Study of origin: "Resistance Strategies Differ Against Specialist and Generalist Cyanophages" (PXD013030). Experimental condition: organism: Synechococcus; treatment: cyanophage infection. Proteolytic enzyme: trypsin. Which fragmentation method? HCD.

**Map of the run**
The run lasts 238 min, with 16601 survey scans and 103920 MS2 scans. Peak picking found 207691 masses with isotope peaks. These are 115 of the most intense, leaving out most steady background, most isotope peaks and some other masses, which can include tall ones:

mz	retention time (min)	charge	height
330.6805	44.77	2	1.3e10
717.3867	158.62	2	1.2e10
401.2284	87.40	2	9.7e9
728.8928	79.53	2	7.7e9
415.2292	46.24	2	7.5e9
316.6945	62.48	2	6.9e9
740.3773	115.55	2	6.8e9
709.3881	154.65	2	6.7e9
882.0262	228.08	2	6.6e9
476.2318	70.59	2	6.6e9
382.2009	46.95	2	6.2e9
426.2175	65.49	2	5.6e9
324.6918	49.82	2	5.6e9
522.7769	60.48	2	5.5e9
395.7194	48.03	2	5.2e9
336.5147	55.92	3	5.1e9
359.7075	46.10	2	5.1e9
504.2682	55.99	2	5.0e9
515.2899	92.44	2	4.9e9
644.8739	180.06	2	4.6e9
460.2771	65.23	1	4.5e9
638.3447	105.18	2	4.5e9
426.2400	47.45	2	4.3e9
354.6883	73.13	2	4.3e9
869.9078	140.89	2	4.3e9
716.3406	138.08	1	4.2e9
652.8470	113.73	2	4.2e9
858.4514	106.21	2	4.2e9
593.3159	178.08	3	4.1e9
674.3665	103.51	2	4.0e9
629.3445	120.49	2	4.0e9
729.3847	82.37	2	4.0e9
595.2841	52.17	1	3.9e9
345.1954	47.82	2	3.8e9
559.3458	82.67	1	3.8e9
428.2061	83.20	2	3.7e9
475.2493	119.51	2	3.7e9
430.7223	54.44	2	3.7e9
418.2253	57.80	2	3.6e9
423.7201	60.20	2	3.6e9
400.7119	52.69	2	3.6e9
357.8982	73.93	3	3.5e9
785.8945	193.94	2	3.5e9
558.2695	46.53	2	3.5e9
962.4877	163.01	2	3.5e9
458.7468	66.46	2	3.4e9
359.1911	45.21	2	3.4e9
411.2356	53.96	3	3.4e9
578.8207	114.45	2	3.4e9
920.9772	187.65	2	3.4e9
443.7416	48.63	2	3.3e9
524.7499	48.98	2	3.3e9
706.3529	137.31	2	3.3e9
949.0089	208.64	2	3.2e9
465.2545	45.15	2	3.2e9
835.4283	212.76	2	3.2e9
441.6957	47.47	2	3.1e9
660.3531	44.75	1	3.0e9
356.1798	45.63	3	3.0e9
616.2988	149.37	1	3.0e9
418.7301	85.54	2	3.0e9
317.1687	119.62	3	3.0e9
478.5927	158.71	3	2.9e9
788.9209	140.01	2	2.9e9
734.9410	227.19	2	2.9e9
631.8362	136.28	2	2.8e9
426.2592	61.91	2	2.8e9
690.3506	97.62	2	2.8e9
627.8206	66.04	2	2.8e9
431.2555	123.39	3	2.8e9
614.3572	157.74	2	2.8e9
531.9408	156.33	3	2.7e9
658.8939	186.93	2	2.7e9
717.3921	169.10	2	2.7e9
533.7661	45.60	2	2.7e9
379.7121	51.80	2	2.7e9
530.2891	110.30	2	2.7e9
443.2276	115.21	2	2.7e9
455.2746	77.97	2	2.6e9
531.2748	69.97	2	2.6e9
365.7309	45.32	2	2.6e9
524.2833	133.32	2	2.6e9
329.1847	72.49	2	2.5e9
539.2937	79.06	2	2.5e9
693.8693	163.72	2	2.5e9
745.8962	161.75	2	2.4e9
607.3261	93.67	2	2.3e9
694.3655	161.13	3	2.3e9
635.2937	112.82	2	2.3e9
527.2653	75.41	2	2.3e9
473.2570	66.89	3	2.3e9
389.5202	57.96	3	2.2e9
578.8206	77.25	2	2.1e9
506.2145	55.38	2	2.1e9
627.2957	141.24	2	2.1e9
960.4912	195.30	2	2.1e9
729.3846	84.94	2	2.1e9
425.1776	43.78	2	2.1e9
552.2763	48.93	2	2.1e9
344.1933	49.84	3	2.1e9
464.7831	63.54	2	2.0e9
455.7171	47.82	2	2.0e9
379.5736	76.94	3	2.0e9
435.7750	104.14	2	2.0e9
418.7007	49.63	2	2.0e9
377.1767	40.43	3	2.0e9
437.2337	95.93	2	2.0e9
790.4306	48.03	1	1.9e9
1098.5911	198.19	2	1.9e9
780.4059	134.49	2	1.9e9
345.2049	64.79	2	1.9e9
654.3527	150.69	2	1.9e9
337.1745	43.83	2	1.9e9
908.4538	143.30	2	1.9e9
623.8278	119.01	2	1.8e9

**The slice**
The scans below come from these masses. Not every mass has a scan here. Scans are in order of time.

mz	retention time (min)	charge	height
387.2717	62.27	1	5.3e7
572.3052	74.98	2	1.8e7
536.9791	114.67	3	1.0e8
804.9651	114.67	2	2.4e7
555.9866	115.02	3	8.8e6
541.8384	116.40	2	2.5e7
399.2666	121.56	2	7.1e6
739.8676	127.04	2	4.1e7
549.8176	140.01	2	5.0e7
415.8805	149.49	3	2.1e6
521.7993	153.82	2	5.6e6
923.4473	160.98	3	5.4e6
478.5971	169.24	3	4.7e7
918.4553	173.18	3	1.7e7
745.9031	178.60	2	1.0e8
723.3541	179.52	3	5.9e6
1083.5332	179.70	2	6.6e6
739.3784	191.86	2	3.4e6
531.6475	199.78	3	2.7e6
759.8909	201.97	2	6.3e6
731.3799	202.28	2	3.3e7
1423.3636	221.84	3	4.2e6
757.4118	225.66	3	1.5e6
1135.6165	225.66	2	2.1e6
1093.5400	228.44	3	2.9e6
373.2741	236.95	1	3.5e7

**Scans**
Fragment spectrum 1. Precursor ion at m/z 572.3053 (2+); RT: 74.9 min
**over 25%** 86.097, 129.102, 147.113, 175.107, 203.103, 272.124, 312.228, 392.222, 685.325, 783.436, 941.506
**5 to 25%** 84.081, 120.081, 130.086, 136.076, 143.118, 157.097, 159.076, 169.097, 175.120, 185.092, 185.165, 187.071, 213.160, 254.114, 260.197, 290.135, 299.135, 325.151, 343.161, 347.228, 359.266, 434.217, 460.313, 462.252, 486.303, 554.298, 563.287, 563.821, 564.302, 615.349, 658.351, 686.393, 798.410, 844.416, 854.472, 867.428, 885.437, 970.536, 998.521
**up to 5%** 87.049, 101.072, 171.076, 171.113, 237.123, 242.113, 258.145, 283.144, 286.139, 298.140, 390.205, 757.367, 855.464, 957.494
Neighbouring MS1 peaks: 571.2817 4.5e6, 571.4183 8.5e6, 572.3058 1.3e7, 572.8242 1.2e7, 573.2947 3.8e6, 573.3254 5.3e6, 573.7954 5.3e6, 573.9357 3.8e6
Fragment annotation: 175.120 -> y1, 486.303 -> y4, 615.349 -> y5, 783.436 -> y7, 392.222 -> y7++, 854.472 -> y8, 941.506 -> y9, 203.103 -> b2, 290.135 -> b3, 462.252 -> y9-H2O++, 185.092 -> b2-H2O, 272.124 -> b3-H2O, 343.161 -> b4-H2O, 175.107 -> a2, 159.076 -> SA internal, 169.097 -> AP internal, 298.140 -> PAE internal, 86.097 -> imm(L/I)
Call: TTSAPAEPTLR
Estimated probability: 99%
Could also be: none found

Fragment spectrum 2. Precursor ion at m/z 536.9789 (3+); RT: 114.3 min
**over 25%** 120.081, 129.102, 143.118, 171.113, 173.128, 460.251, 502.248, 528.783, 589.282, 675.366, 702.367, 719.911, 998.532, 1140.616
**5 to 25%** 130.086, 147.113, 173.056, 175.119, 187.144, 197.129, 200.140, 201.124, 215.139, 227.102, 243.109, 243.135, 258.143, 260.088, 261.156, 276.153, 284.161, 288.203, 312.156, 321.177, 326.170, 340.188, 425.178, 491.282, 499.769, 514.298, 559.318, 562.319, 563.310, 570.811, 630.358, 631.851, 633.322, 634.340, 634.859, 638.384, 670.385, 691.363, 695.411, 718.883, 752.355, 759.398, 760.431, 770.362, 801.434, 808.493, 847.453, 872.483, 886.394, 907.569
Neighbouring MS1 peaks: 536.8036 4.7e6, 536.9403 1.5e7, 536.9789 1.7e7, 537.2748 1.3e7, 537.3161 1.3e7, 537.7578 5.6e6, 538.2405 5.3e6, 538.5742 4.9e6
Fragment annotation: 147.113 -> y1, 276.153 -> y2, 502.248 -> y4, 589.282 -> y5, 702.367 -> y6, 801.434 -> y7, 1140.616 -> y10, 570.811 -> y10++, 634.859 -> y11++, 719.911 -> y13++, 171.113 -> b2, 695.411 -> b7, 808.493 -> b8, 907.569 -> b9, 129.102 -> y1-H2O, 130.086 -> y1-NH3, 258.143 -> y2-H2O, 143.118 -> a2, 340.188 -> PEI internal
Call: AVVAKPEIVLSPEEK
Estimated probability: 99%
Could also be: none found

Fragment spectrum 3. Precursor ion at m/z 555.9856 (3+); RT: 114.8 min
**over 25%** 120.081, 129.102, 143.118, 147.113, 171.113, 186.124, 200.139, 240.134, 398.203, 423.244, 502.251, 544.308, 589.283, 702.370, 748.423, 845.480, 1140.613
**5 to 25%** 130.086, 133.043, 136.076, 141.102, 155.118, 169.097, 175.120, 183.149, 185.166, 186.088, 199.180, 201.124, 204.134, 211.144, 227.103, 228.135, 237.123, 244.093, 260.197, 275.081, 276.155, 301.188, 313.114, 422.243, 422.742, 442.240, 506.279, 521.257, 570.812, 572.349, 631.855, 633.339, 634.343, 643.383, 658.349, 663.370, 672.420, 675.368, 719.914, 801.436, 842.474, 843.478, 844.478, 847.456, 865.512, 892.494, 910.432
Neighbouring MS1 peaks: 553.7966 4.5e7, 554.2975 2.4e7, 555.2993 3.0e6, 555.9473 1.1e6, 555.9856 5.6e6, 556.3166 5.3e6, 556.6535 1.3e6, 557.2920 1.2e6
Relative to scan 2, the neutral mass is about 57.02 Da heavier. Recurring here: scan 2's y1, y2, y4, y5, y6, y7, y10 and y10++. Shifted by that mass, divided by the ion's charge: scan 2's b8 to 865.512, y11++ to 663.370, y13++ to 748.423.
Fragment annotation: 147.113 -> y1, 276.155 -> y2, 502.251 -> y4, 589.283 -> y5, 702.370 -> y6, 801.436 -> y7, 1140.613 -> y10, 570.812 -> y10++, 663.370 -> y11++, 748.423 -> y13++, 171.113 -> b2, 865.512 -> b8, 129.102 -> y1-H2O, 130.086 -> y1-NH3, 143.118 -> a2
Call: AVVAK[Carbamidomethyl]PEIVLSPEEK
Estimated probability: 85%
Could also be: none found

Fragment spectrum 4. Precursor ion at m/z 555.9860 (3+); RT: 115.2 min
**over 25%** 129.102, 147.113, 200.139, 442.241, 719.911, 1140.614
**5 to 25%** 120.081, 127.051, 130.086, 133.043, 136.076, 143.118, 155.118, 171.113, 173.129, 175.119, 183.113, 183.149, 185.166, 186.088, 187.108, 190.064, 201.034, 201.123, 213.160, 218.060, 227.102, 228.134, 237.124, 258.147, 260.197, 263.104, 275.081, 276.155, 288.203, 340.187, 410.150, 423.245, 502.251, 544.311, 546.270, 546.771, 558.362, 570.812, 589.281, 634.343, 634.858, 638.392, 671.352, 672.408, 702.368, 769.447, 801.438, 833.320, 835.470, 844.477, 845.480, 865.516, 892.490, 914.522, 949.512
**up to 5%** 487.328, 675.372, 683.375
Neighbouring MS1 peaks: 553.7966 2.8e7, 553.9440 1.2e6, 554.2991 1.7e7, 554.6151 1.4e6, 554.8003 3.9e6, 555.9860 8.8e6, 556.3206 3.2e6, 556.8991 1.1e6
Same precursor as scan 3 and at about the same time. A modification may sit on another residue here, which would move the fragments between the two sites. The peaks in common include that scan's y1, y2, y4, y5, y6, y7, y10 and y10++.
Fragment annotation: 147.113 -> y1, 276.155 -> y2, 502.251 -> y4, 589.281 -> y5, 702.368 -> y6, 801.438 -> y7, 914.522 -> y8, 1140.614 -> y10, 570.812 -> y10++, 634.858 -> y11++, 719.911 -> y13++, 769.447 -> y14++, 228.134 -> b2, 865.516 -> b8, 129.102 -> y1-H2O, 130.086 -> y1-NH3, 258.147 -> y2-H2O, 200.139 -> a2, 340.187 -> PEI internal
Call: [Carbamidomethyl]-AVVAKPEIVLSPEEK
Estimated probability: 85%
Could also be: none found

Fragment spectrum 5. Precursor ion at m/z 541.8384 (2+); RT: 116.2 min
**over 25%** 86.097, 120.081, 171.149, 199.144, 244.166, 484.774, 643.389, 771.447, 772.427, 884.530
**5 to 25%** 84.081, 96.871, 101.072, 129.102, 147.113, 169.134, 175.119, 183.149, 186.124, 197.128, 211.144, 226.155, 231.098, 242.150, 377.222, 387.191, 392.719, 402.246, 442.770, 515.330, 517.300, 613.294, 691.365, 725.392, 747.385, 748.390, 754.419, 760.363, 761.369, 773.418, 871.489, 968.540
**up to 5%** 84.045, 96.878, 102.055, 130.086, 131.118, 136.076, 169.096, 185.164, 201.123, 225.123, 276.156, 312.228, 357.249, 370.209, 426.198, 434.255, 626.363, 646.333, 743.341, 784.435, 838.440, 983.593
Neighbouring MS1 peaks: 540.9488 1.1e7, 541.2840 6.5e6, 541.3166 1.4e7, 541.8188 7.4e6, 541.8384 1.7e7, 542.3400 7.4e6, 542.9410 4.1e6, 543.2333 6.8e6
Fragment annotation: 175.119 -> y1, 402.246 -> y4, 515.330 -> y5, 643.389 -> y6, 771.447 -> y7, 884.530 -> y8, 442.770 -> y8++, 983.593 -> y9, 199.144 -> b2, 312.228 -> b3, 626.363 -> y6-NH3, 754.419 -> y7-NH3, 434.255 -> y8-NH3++, 171.149 -> a2, 242.150 -> IQ internal, 370.209 -> IQQ internal, 84.045 -> imm(Q-NH3), 86.097 -> imm(L/I), 101.072 -> imm(Q)
Call: VVIQQLGAVR
Estimated probability: 99%
Could also be: none found

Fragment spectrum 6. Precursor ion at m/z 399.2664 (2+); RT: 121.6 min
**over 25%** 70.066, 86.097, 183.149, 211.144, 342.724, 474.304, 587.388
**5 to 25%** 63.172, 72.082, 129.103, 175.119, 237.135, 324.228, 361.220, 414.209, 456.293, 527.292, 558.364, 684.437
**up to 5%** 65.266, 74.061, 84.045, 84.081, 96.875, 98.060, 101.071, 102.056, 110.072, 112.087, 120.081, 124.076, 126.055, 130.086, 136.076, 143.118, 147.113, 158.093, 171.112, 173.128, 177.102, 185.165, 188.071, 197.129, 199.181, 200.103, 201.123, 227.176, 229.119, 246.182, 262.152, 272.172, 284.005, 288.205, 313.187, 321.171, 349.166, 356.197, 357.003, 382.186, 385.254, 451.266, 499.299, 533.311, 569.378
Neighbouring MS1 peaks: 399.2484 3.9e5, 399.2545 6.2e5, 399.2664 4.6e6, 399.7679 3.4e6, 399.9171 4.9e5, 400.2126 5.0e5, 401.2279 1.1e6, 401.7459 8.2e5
Fragment annotation: 175.119 -> y1, 262.152 -> y2, 361.220 -> y3, 474.304 -> y4, 587.388 -> y5, 684.437 -> y6, 342.724 -> y6++, 211.144 -> b2, 324.228 -> b3, 158.093 -> y1-NH3, 456.293 -> y4-H2O, 569.378 -> y5-H2O, 183.149 -> a2, 199.181 -> LL-CO internal, 227.176 -> LL internal, 70.066 -> imm(P), 72.082 -> imm(V), 86.097 -> imm(L/I), 112.087 -> imm(R-NH3)
Call: LPLLVSR
Estimated probability: 99%
Could also be: none found

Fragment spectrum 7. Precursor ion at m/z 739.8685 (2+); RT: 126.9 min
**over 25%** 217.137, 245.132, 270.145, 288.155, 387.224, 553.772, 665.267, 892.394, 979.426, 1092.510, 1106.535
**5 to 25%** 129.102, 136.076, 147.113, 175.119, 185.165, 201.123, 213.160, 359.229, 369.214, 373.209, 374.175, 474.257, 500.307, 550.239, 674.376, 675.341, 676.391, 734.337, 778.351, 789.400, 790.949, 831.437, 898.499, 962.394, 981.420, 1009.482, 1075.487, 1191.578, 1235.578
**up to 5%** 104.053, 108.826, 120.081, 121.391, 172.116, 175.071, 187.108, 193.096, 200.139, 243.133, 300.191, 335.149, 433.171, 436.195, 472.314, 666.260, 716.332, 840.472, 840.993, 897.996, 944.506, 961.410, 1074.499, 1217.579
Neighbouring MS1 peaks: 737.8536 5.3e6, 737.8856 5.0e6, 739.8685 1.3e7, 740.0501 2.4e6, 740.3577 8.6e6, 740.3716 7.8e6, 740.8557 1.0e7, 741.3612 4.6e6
Fragment annotation: 175.119 -> y1, 335.149 -> y2, 436.195 -> y3, 550.239 -> y4, 665.267 -> y5, 778.351 -> y6, 892.394 -> y7, 979.426 -> y8, 1092.510 -> y9, 1191.578 -> y10, 175.071 -> b2, 288.155 -> b3, 387.224 -> b4, 500.307 -> b5, 961.410 -> y8-H2O, 962.394 -> y8-NH3, 1074.499 -> y9-H2O, 1075.487 -> y9-NH3, 270.145 -> b3-H2O, 369.214 -> b4-H2O, 359.229 -> a4, 472.314 -> a5, 185.165 -> LV-CO internal, 201.123 -> SL internal, 213.160 -> LV internal, 300.191 -> SLV internal
Call: SSLVISNLDNTC[Carbamidomethyl]R
Estimated probability: 99%
Could also be: none found

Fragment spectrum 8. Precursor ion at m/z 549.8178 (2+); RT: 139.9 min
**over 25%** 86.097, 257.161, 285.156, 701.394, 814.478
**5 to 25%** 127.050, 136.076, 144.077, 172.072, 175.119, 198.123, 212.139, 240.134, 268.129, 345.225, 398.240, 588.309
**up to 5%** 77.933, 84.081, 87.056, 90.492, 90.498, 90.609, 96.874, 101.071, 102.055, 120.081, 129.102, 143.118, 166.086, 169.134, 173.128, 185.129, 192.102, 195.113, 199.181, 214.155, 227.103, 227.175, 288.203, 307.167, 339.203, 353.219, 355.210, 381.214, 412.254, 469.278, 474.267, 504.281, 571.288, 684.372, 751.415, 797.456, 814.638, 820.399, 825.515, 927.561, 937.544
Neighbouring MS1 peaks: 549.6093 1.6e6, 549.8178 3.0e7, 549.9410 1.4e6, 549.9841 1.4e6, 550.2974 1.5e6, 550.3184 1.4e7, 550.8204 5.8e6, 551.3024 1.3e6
Fragment annotation: 175.119 -> y1, 288.203 -> y2, 345.225 -> y3, 474.267 -> y4, 588.309 -> y5, 701.394 -> y6, 814.478 -> y7, 927.561 -> y8, 172.072 -> b1, 285.156 -> b2, 398.240 -> b3, 571.288 -> y5-NH3, 684.372 -> y6-NH3, 797.456 -> y7-NH3, 268.129 -> b2-NH3, 381.214 -> b3-NH3, 144.077 -> a1, 257.161 -> a2, 199.181 -> IL-CO internal, 227.175 -> IL internal, 86.097 -> imm(L/I), 87.056 -> imm(N), 102.055 -> imm(E)
Call: [Carbamidomethyl]-NILLNEGLR
Estimated probability: 85%
Could also be: none found

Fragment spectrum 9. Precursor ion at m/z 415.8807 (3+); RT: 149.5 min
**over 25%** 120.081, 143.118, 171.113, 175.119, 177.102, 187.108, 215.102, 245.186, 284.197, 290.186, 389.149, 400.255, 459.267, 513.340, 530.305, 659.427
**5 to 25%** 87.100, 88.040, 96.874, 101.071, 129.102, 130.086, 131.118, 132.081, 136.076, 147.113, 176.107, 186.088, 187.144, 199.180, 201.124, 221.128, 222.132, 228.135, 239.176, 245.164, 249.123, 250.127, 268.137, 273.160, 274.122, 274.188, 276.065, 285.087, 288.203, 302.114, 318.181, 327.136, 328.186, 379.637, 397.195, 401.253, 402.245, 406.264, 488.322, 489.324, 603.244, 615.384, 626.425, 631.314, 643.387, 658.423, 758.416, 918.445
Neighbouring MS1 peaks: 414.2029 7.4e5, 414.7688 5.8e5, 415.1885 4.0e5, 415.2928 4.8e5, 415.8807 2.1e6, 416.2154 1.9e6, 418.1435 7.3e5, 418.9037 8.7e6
Fragment annotation: 175.119 -> y1, 274.188 -> y2, 402.245 -> y3, 459.267 -> y4, 530.305 -> y5, 643.387 -> y6, 758.416 -> y7, 918.445 -> y8, 215.102 -> b2, 328.186 -> b3, 603.244 -> b5, 88.040 -> a1, 187.108 -> a2, 389.149 -> IC[Carbamidomethyl]D internal, 101.071 -> imm(Q)
Call: DVIC[Carbamidomethyl]DLAGQVR
Estimated probability: 99%
Could also be: none found

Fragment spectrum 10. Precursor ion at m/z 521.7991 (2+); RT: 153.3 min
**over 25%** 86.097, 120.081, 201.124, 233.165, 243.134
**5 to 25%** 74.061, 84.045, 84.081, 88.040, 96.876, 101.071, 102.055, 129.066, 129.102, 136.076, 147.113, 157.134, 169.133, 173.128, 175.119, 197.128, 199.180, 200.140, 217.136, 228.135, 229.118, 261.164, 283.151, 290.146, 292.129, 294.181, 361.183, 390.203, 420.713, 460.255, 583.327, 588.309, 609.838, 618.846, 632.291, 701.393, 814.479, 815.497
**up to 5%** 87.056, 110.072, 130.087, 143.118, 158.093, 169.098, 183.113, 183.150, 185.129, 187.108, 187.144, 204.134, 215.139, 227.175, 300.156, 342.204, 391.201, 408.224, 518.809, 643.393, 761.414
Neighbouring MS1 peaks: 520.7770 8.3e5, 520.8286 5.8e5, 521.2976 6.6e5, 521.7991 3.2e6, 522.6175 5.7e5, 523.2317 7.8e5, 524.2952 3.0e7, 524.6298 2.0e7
Compared with scan 8, this peptide measures about 56.04 Da lighter. The peaks in common include scan 8's y1, y5, y6 and y7. Shifted by that mass: that scan's b2 to 229.118, b3 to 342.204.
Fragment annotation: 175.119 -> y1, 588.309 -> y5, 701.393 -> y6, 814.479 -> y7, 229.118 -> b2, 342.204 -> b3, 158.093 -> y1-NH3, 88.040 -> a1, 201.124 -> a2, 300.156 -> EGL internal, 84.045 -> imm(E-H2O), 86.097 -> imm(L/I), 87.056 -> imm(N), 102.055 -> imm(E)
Call: N[Deamidated]ILLNEGLR
Estimated probability: 95%
Could also be: none found

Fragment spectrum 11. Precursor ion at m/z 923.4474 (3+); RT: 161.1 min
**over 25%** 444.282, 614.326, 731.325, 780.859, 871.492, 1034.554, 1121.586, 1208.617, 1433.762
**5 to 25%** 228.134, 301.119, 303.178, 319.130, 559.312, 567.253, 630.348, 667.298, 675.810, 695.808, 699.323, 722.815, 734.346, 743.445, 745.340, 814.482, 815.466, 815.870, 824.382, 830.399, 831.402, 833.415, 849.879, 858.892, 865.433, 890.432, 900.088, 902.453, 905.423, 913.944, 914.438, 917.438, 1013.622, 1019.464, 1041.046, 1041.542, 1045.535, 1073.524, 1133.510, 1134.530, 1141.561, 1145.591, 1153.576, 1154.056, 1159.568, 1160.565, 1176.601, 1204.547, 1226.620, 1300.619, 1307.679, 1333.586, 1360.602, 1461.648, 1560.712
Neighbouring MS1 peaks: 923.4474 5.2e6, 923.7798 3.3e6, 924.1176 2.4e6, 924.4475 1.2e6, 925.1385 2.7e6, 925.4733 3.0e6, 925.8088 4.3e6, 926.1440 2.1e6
Fragment annotation: 444.282 -> y4, 559.312 -> y5, 630.348 -> y6, 871.492 -> y9, 1034.554 -> y10, 1121.586 -> y11, 1208.617 -> y12, 1307.679 -> y13, 1153.576 -> y22++, 1300.619 -> y24++, 1019.464 -> b9, 1133.510 -> b10, 567.253 -> b10++, 1204.547 -> b11, 1333.586 -> b12, 667.298 -> b12++, 1461.648 -> b13, 731.325 -> b13++, 1560.712 -> b14, 780.859 -> b14++, 824.382 -> b15++, 722.815 -> b13-NH3++, 815.870 -> b15-NH3++, 858.892 -> b16-H2O++, 917.438 -> precursor-H2O+++, 228.134 -> QV internal
Call: APM[Oxidation]FN[Deamidated]ADRVNAEQVSSYGALADPSLK
Estimated probability: 85%
Could also be: APM[Oxidation]FNADRVN[Deamidated]AEQVSSYGALADPSLK (5%)
These differ only in where the modification sits.

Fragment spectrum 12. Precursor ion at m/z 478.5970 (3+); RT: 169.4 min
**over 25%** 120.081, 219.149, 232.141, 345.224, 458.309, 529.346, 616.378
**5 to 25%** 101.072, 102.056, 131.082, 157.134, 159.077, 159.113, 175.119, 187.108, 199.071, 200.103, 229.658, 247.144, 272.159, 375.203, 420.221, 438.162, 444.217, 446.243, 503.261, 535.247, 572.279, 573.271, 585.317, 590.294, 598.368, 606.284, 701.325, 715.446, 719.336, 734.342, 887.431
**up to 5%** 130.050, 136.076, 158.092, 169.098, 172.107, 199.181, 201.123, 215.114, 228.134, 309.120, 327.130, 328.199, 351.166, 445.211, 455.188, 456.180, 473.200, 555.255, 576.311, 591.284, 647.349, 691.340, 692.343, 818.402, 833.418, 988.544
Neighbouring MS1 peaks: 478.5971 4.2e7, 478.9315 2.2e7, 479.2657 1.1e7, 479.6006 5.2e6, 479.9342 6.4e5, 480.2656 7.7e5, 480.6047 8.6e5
Fragment annotation: 175.119 -> y1, 232.141 -> y2, 345.224 -> y3, 458.309 -> y4, 229.658 -> y4++, 529.346 -> y5, 616.378 -> y6, 715.446 -> y7, 988.544 -> y10, 247.144 -> b2, 375.203 -> b3, 446.243 -> b4, 503.261 -> b5, 590.294 -> b6, 719.336 -> b7, 818.402 -> b8, 158.092 -> y1-NH3, 215.114 -> y2-NH3, 328.199 -> y3-NH3, 598.368 -> y6-H2O, 585.317 -> y12-H2O++, 572.279 -> b6-H2O, 573.271 -> b6-NH3, 701.325 -> b7-H2O, 887.431 -> b9-H2O, 219.149 -> a2, 691.340 -> a7, 131.082 -> SA-CO internal, 159.077 -> SA internal, 159.113 -> VS-CO internal, 169.098 -> VS-H2O internal, 172.107 -> QA-CO internal, 187.108 -> VS internal, 200.103 -> QA internal, 228.134 -> VQ internal, 272.159 -> SAL internal, 101.072 -> imm(Q), 102.056 -> imm(E), 120.081 -> imm(F)
Call: FVQAGSEVSALLGR
Estimated probability: 99%
Could also be: none found

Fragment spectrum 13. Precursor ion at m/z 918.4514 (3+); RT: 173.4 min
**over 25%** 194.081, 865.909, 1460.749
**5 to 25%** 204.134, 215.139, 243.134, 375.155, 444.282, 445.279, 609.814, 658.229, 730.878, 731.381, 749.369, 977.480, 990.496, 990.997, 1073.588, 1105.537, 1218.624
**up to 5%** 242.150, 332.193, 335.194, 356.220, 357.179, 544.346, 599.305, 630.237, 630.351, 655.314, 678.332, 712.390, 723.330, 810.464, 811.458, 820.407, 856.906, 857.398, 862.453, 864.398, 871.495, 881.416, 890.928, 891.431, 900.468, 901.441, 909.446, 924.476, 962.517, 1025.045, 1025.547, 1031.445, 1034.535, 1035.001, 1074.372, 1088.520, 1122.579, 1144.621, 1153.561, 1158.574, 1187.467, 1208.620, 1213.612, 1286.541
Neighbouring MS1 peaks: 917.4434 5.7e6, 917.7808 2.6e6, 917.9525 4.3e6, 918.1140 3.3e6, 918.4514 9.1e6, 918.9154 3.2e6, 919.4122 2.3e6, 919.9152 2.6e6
Fragment annotation: 444.282 -> y4, 630.351 -> y6, 871.495 -> y9, 1034.535 -> y10, 1208.620 -> y12, 1153.561 -> y22++, 723.330 -> b13++, 1088.520 -> b21-H2O++
Call: APMFN[Deamidated]ADRVNAEQVSSYGALADPSLK picked at isotope +1
Estimated probability: 30%
Could also be: APMFNADRVN[Deamidated]AEQVSSYGALADPSLK picked at isotope +1 (25%); APMFNADRVNAEQ[Deamidated]VSSYGALADPSLK picked at isotope +1 (10%)

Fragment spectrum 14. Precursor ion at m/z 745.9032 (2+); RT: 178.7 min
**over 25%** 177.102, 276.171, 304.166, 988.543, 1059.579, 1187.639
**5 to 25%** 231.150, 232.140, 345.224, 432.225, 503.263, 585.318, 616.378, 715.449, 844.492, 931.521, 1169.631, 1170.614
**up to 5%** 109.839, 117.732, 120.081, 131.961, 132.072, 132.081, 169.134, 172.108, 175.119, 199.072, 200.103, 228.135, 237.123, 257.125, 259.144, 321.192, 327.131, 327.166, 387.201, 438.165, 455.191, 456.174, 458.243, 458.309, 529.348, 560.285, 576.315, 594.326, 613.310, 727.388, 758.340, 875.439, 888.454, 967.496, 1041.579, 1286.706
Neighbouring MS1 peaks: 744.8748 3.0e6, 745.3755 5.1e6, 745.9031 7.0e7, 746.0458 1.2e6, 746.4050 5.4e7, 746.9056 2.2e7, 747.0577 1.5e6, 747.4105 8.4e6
Against scan 12, the neutral mass is about 57.02 Da heavier. Shared peaks include scan 12's y1, y2, y3, y4, y5, y6, y7 and y10. Moved by the same mass: that scan's b2 to 304.166, b3 to 432.225, b4 to 503.263, b5 to 560.285.
Fragment annotation: 175.119 -> y1, 232.140 -> y2, 345.224 -> y3, 458.309 -> y4, 529.348 -> y5, 616.378 -> y6, 715.449 -> y7, 844.492 -> y8, 931.521 -> y9, 988.543 -> y10, 1059.579 -> y11, 1187.639 -> y12, 594.326 -> y12++, 1286.706 -> y13, 304.166 -> b2, 432.225 -> b3, 503.263 -> b4, 560.285 -> b5, 1041.579 -> y11-H2O, 1169.631 -> y12-H2O, 1170.614 -> y12-NH3, 585.318 -> y12-H2O++, 758.340 -> b7-H2O, 177.102 -> a1, 276.171 -> a2, 172.108 -> QA-CO internal, 200.103 -> QA internal, 228.135 -> VQ internal, 257.125 -> QAG internal, 120.081 -> imm(F)
Call: [Carbamidomethyl]-FVQAGSEVSALLGR
Estimated probability: 80%
Could also be: none found

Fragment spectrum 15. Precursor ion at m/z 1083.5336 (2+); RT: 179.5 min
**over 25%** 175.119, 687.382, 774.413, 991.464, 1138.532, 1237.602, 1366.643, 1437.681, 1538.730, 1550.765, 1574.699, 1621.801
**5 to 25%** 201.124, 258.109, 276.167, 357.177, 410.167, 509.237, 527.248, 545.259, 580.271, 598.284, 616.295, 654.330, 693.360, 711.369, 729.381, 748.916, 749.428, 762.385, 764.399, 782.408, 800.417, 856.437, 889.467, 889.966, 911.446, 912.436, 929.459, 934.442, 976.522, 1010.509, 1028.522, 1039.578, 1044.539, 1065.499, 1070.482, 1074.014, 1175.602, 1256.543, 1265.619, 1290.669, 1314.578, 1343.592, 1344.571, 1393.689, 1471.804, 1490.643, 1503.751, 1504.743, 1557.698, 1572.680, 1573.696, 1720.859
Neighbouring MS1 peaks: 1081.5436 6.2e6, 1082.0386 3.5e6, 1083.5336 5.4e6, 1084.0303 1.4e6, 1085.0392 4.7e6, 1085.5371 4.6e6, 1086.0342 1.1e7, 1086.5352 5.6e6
Fragment annotation: 175.119 -> y1, 276.167 -> y2, 687.382 -> y6, 774.413 -> y7, 934.442 -> y8, 991.464 -> y9, 1138.532 -> y10, 1237.602 -> y11, 1366.643 -> y12, 1437.681 -> y13, 1550.765 -> y14, 1621.801 -> y15, 1720.859 -> y16, 258.109 -> b3, 545.259 -> b6, 616.295 -> b7, 729.381 -> b8, 800.417 -> b9, 929.459 -> b10, 1028.522 -> b11, 1175.602 -> b12, 527.248 -> b6-H2O, 598.284 -> b7-H2O, 711.369 -> b8-H2O, 782.408 -> b9-H2O, 1010.509 -> b11-H2O, 201.124 -> TV internal
Call: AGESTVALAEVFGC[Carbamidomethyl]SPNTVTR
Estimated probability: 99%
Could also be: none found

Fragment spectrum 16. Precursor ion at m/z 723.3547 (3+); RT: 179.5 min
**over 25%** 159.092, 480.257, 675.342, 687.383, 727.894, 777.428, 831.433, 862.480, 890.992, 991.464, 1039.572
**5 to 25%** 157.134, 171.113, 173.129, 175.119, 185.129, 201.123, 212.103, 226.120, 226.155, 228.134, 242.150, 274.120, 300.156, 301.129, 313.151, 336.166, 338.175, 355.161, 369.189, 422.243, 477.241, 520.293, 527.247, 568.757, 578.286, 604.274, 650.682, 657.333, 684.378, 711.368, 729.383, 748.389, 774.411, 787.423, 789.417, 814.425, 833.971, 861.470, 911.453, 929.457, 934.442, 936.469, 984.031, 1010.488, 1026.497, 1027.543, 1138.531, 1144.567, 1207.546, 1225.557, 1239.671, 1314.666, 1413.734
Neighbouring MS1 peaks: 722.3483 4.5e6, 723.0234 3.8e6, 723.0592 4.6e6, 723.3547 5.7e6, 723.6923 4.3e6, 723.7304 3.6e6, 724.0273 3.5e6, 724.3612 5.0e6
Fragment annotation: 175.119 -> y1, 687.383 -> y6, 774.411 -> y7, 934.442 -> y8, 991.464 -> y9, 1138.531 -> y10, 729.383 -> b8, 929.457 -> b10, 1010.488 -> y19-H2O++, 527.247 -> b6-H2O, 711.368 -> b8-H2O
Call: AGESTVALAEVFGC[Carbamidomethyl]SPNTVTR picked at isotope +2
Estimated probability: 90%
Could also be: none found

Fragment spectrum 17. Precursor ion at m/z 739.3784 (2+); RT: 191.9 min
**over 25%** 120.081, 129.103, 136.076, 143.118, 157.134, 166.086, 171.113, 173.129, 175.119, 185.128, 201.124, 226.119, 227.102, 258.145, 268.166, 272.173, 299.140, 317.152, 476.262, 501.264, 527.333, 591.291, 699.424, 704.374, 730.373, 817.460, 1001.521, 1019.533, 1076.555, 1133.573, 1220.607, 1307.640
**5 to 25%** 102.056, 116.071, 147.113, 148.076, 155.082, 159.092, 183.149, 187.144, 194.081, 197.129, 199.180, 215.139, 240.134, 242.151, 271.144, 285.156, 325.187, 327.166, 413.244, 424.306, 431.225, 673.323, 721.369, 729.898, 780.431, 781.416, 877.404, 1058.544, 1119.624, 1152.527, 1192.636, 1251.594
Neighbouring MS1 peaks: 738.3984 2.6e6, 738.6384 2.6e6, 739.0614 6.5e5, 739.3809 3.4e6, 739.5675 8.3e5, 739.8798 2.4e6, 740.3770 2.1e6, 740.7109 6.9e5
Fragment annotation: 175.119 -> y1, 272.173 -> y2, 476.262 -> y4, 591.291 -> y5, 704.374 -> y6, 817.460 -> y7, 1019.533 -> y8, 1076.555 -> y9, 1133.573 -> y10, 1220.607 -> y11, 1307.640 -> y12, 171.113 -> b2, 258.145 -> b3, 1001.521 -> y8-H2O, 501.264 -> y8-H2O++, 1058.544 -> y9-H2O, 240.134 -> b3-H2O, 327.166 -> b4-H2O, 143.118 -> a2, 730.373 -> precursor-H2O++, 173.129 -> LS-CO internal, 201.124 -> LS internal, 120.081 -> imm(F), 159.092 -> imm(W)
Call: GLSSGGW[Oxidation]LLDGFPR
Estimated probability: 90%
Could also be: none found

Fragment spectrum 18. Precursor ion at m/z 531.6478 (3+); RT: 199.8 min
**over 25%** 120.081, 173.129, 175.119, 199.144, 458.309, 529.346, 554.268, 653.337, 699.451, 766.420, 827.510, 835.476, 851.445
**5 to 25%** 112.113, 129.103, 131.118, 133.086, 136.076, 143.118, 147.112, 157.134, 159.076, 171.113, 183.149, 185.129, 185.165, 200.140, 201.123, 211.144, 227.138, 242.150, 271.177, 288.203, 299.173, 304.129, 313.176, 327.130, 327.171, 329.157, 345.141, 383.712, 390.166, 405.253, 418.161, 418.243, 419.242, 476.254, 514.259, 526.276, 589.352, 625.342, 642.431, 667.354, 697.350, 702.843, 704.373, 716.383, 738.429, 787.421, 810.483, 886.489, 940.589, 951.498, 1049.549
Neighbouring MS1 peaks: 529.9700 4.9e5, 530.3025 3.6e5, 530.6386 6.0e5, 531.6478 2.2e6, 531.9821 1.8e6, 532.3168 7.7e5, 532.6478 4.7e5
Fragment annotation: 175.119 -> y1, 288.203 -> y2, 458.309 -> y4, 529.346 -> y5, 642.431 -> y6, 699.451 -> y7, 827.510 -> y8, 940.589 -> y9, 329.157 -> b3, 554.268 -> b6, 653.337 -> b7, 327.171 -> b7++, 766.420 -> b8, 383.712 -> b8++, 951.498 -> b10, 476.254 -> b10++, 271.177 -> y2-NH3, 810.483 -> y8-NH3, 526.276 -> a6, 625.342 -> a7, 738.429 -> a8, 143.118 -> AV-CO internal, 157.134 -> LA-CO internal, 171.113 -> AV internal, 185.129 -> LA internal, 242.150 -> LQ internal, 299.173 -> LQG internal
Call: GRDPGAVLQGLAGILR
Estimated probability: 99%
Could also be: none found

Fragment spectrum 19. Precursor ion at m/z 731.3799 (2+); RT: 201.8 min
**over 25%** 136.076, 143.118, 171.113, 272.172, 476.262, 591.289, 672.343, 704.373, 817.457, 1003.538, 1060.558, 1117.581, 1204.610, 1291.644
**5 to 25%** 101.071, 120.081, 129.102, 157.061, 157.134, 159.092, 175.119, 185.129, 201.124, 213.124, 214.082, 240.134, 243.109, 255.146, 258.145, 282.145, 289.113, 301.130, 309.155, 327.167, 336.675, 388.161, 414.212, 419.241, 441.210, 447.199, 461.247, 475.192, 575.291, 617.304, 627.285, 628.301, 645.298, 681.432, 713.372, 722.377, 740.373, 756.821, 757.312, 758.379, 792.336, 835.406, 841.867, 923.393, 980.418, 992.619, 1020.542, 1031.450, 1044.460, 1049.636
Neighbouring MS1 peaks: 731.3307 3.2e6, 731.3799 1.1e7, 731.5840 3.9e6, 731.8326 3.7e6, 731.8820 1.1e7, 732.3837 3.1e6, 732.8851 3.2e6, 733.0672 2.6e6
Against scan 17, this peptide measures about 16.00 Da lighter. Recurring here: that scan's b2, b3, y1, y2, y4, y5, y6 and y7. Shifted by that mass: scan 17's y8 to 1003.538, y9 to 1060.558, y10 to 1117.581, y11 to 1204.610, y12 to 1291.644.
Fragment annotation: 175.119 -> y1, 272.172 -> y2, 419.241 -> y3, 476.262 -> y4, 591.289 -> y5, 704.373 -> y6, 817.457 -> y7, 1003.538 -> y8, 1060.558 -> y9, 1117.581 -> y10, 1204.610 -> y11, 1291.644 -> y12, 171.113 -> b2, 258.145 -> b3, 645.298 -> b7, 758.379 -> b8, 255.146 -> y2-NH3, 240.134 -> b3-H2O, 327.167 -> b4-H2O, 441.210 -> b6-H2O, 627.285 -> b7-H2O, 740.373 -> b8-H2O, 143.118 -> a2, 617.304 -> a7, 722.377 -> precursor-H2O++, 201.124 -> LS internal, 289.113 -> SSGG internal, 301.130 -> GGW internal, 388.161 -> SGGW internal, 414.212 -> GGWL internal, 120.081 -> imm(F), 159.092 -> imm(W)
Call: GLSSGGWLLDGFPR
Estimated probability: 99%
Could also be: none found

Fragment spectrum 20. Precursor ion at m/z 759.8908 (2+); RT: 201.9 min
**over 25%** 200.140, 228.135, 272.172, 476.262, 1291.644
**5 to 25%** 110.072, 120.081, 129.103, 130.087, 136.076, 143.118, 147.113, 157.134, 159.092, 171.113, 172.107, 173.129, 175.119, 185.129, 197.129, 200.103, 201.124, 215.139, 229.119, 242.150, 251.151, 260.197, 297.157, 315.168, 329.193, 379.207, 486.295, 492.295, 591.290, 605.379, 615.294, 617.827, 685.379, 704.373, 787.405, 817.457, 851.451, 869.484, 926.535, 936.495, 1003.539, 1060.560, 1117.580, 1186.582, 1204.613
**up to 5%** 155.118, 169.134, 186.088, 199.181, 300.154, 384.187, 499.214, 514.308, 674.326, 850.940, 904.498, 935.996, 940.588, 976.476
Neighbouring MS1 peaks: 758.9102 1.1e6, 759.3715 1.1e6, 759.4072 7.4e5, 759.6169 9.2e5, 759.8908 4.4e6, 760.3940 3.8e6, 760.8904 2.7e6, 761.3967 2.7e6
Compared with scan 19, this peptide measures about 57.02 Da heavier. Recurring here: scan 19's y5, y6, y7, y8, y9, y10, y11 and y12. Shifted by that mass: that scan's b2 to 228.135, b3 to 315.168.
Fragment annotation: 175.119 -> y1, 272.172 -> y2, 476.262 -> y4, 591.290 -> y5, 704.373 -> y6, 817.457 -> y7, 1003.539 -> y8, 1060.560 -> y9, 1117.580 -> y10, 1204.613 -> y11, 1291.644 -> y12, 228.135 -> b2, 315.168 -> b3, 297.157 -> b3-H2O, 384.187 -> b4-H2O, 200.140 -> a2, 173.129 -> LS-CO internal, 201.124 -> LS internal, 229.119 -> LD internal, 120.081 -> imm(F), 159.092 -> imm(W)
Call: [Carbamidomethyl]-GLSSGGWLLDGFPR
Estimated probability: 60%
Could also be: none found

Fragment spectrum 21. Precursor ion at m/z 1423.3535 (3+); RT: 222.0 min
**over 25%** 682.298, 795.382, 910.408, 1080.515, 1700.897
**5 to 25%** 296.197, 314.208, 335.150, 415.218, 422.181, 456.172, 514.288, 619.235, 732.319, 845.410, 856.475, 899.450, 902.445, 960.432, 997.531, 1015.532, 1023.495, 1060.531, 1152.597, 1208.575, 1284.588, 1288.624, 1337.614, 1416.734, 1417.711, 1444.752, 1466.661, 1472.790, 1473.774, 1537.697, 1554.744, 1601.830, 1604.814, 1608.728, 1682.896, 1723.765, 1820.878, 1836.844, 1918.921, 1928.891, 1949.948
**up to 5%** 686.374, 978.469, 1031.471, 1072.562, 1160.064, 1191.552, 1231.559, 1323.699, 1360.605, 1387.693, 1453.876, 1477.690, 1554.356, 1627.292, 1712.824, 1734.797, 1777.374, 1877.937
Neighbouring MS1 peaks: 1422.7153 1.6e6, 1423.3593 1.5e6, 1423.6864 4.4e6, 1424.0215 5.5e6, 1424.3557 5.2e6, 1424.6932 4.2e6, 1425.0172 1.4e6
Fragment annotation: 335.150 -> y2, 422.181 -> y3, 682.298 -> y5, 795.382 -> y6, 910.408 -> y7, 1023.495 -> y8, 1080.515 -> y9, 1208.575 -> y10, 1337.614 -> y11, 1466.661 -> y12, 1537.697 -> y13, 1608.728 -> y14, 1723.765 -> y15, 1836.844 -> y16, 1284.588 -> y22++, 314.208 -> b3, 902.445 -> b9, 1015.532 -> b10, 1472.790 -> b14, 1601.830 -> b15, 1700.897 -> b16, 1160.064 -> b21++, 1191.552 -> y10-NH3, 296.197 -> b3-H2O, 1682.896 -> b16-H2O, 456.172 -> PDDQ internal, 619.235 -> PDDQY internal, 732.319 -> PDDQYI internal
Call: VTLVSESEGLN[Deamidated]KTIEVPDDQYILDAAEEQGIDLPYSC[Carbamidomethyl]R
Estimated probability: 75%
Could also be: none found

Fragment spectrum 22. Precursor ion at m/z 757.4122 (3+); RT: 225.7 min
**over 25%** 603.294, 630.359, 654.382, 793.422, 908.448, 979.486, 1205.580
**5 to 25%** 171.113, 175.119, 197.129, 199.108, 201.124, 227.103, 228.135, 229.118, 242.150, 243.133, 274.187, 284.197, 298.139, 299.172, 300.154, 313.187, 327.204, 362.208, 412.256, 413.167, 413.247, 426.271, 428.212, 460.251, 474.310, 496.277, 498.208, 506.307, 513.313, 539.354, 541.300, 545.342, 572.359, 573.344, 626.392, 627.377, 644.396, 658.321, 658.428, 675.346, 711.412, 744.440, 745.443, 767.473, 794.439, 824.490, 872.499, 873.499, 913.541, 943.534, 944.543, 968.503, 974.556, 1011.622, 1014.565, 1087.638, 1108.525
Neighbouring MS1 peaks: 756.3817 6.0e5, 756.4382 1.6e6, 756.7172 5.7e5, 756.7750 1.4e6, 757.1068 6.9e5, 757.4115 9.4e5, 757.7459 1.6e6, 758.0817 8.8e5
Fragment annotation: 175.119 -> y1, 274.187 -> y2, 460.251 -> y4, 630.359 -> y6, 793.422 -> y7, 908.448 -> y8, 979.486 -> y9, 1108.525 -> y10, 1205.580 -> y11, 603.294 -> y11++, 229.118 -> b2, 300.154 -> b3, 428.212 -> b5, 541.300 -> b6, 654.382 -> b7, 767.473 -> b8, 824.490 -> b9, 658.321 -> y12-H2O++, 201.124 -> a2, 626.392 -> a7, 171.113 -> GL internal, 199.108 -> PE-CO internal, 227.103 -> PE internal, 228.135 -> GLG internal, 242.150 -> LQ internal, 284.197 -> GLL internal, 298.139 -> PEA internal, 299.172 -> GLQ internal, 313.187 -> AAGL internal, 412.256 -> IGLQ internal, 413.167 -> PEAD internal
Call: LDAAGLLIGLQPEADYGLGEVR
Estimated probability: 90%
Could also be: none found

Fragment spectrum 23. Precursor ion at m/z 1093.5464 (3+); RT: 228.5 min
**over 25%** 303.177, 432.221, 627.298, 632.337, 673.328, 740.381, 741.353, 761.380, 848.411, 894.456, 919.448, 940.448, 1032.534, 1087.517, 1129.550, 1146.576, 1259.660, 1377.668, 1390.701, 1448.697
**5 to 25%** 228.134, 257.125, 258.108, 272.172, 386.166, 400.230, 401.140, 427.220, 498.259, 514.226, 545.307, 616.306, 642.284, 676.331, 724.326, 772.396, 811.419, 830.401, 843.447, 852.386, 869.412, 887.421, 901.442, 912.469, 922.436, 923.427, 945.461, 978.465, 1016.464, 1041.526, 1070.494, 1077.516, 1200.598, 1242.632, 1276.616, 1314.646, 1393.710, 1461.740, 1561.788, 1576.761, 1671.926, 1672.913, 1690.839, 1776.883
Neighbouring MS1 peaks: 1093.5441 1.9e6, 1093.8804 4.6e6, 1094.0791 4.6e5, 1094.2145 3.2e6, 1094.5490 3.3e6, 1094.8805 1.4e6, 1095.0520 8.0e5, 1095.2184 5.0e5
Fragment annotation: 303.177 -> y2, 432.221 -> y3, 545.307 -> y4, 632.337 -> y5, 761.380 -> y6, 848.411 -> y7, 919.448 -> y8, 1032.534 -> y9, 1146.576 -> y10, 1259.660 -> y11, 1390.701 -> y12, 1461.740 -> y13, 1576.761 -> y14, 1776.883 -> y16, 258.108 -> b3, 386.166 -> b4, 514.226 -> b5, 642.284 -> b6, 741.353 -> b7, 869.412 -> b8, 940.448 -> b9, 1087.517 -> b10, 1200.598 -> b11, 1314.646 -> b12, 830.401 -> y7-H2O, 901.442 -> y8-H2O, 1129.550 -> y10-NH3, 1242.632 -> y11-NH3, 724.326 -> b7-NH3, 852.386 -> b8-NH3, 922.436 -> b9-H2O, 923.427 -> b9-NH3, 1070.494 -> b10-NH3, 228.134 -> QV internal, 257.125 -> QQ internal
Call: DAAQQQVQAFLNSTSLDAMLNLASESLEQR
Estimated probability: 90%
Could also be: none found

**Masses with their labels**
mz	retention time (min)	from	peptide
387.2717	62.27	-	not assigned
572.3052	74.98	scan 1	TTSAPAEPTLR
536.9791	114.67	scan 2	AVVAKPEIVLSPEEK
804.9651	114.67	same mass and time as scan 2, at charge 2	AVVAKPEIVLSPEEK
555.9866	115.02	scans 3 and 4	[Carbamidomethyl]-AVVAKPEIVLSPEEK
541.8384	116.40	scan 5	VVIQQLGAVR
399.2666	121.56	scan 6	LPLLVSR
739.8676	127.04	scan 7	SSLVISNLDNTC[Carbamidomethyl]R
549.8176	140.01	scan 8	[Carbamidomethyl]-NILLNEGLR
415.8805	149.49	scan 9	DVIC[Carbamidomethyl]DLAGQVR
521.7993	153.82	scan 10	N[Deamidated]ILLNEGLR
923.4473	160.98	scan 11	APM[Oxidation]FN[Deamidated]ADRVNAEQVSSYGALADPSLK (site uncertain)
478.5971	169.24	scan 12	FVQAGSEVSALLGR
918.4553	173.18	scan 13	APMFN[Deamidated]ADRVNAEQVSSYGALADPSLK picked at isotope +1 (only a guess)
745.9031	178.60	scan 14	[Carbamidomethyl]-FVQAGSEVSALLGR (uncertain)
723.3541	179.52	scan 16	AGESTVALAEVFGC[Carbamidomethyl]SPNTVTR picked at isotope +2
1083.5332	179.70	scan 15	AGESTVALAEVFGC[Carbamidomethyl]SPNTVTR
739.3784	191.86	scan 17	GLSSGGW[Oxidation]LLDGFPR
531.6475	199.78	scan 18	GRDPGAVLQGLAGILR
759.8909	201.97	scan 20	[Carbamidomethyl]-GLSSGGWLLDGFPR (uncertain)
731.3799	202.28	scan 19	GLSSGGWLLDGFPR
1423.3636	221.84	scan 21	VTLVSESEGLN[Deamidated]KTIEVPDDQYILDAAEEQGIDLPYSC[Carbamidomethyl]R (uncertain)
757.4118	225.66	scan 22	LDAAGLLIGLQPEADYGLGEVR
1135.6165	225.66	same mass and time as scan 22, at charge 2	LDAAGLLIGLQPEADYGLGEVR
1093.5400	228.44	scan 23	DAAQQQVQAFLNSTSLDAMLNLASESLEQR
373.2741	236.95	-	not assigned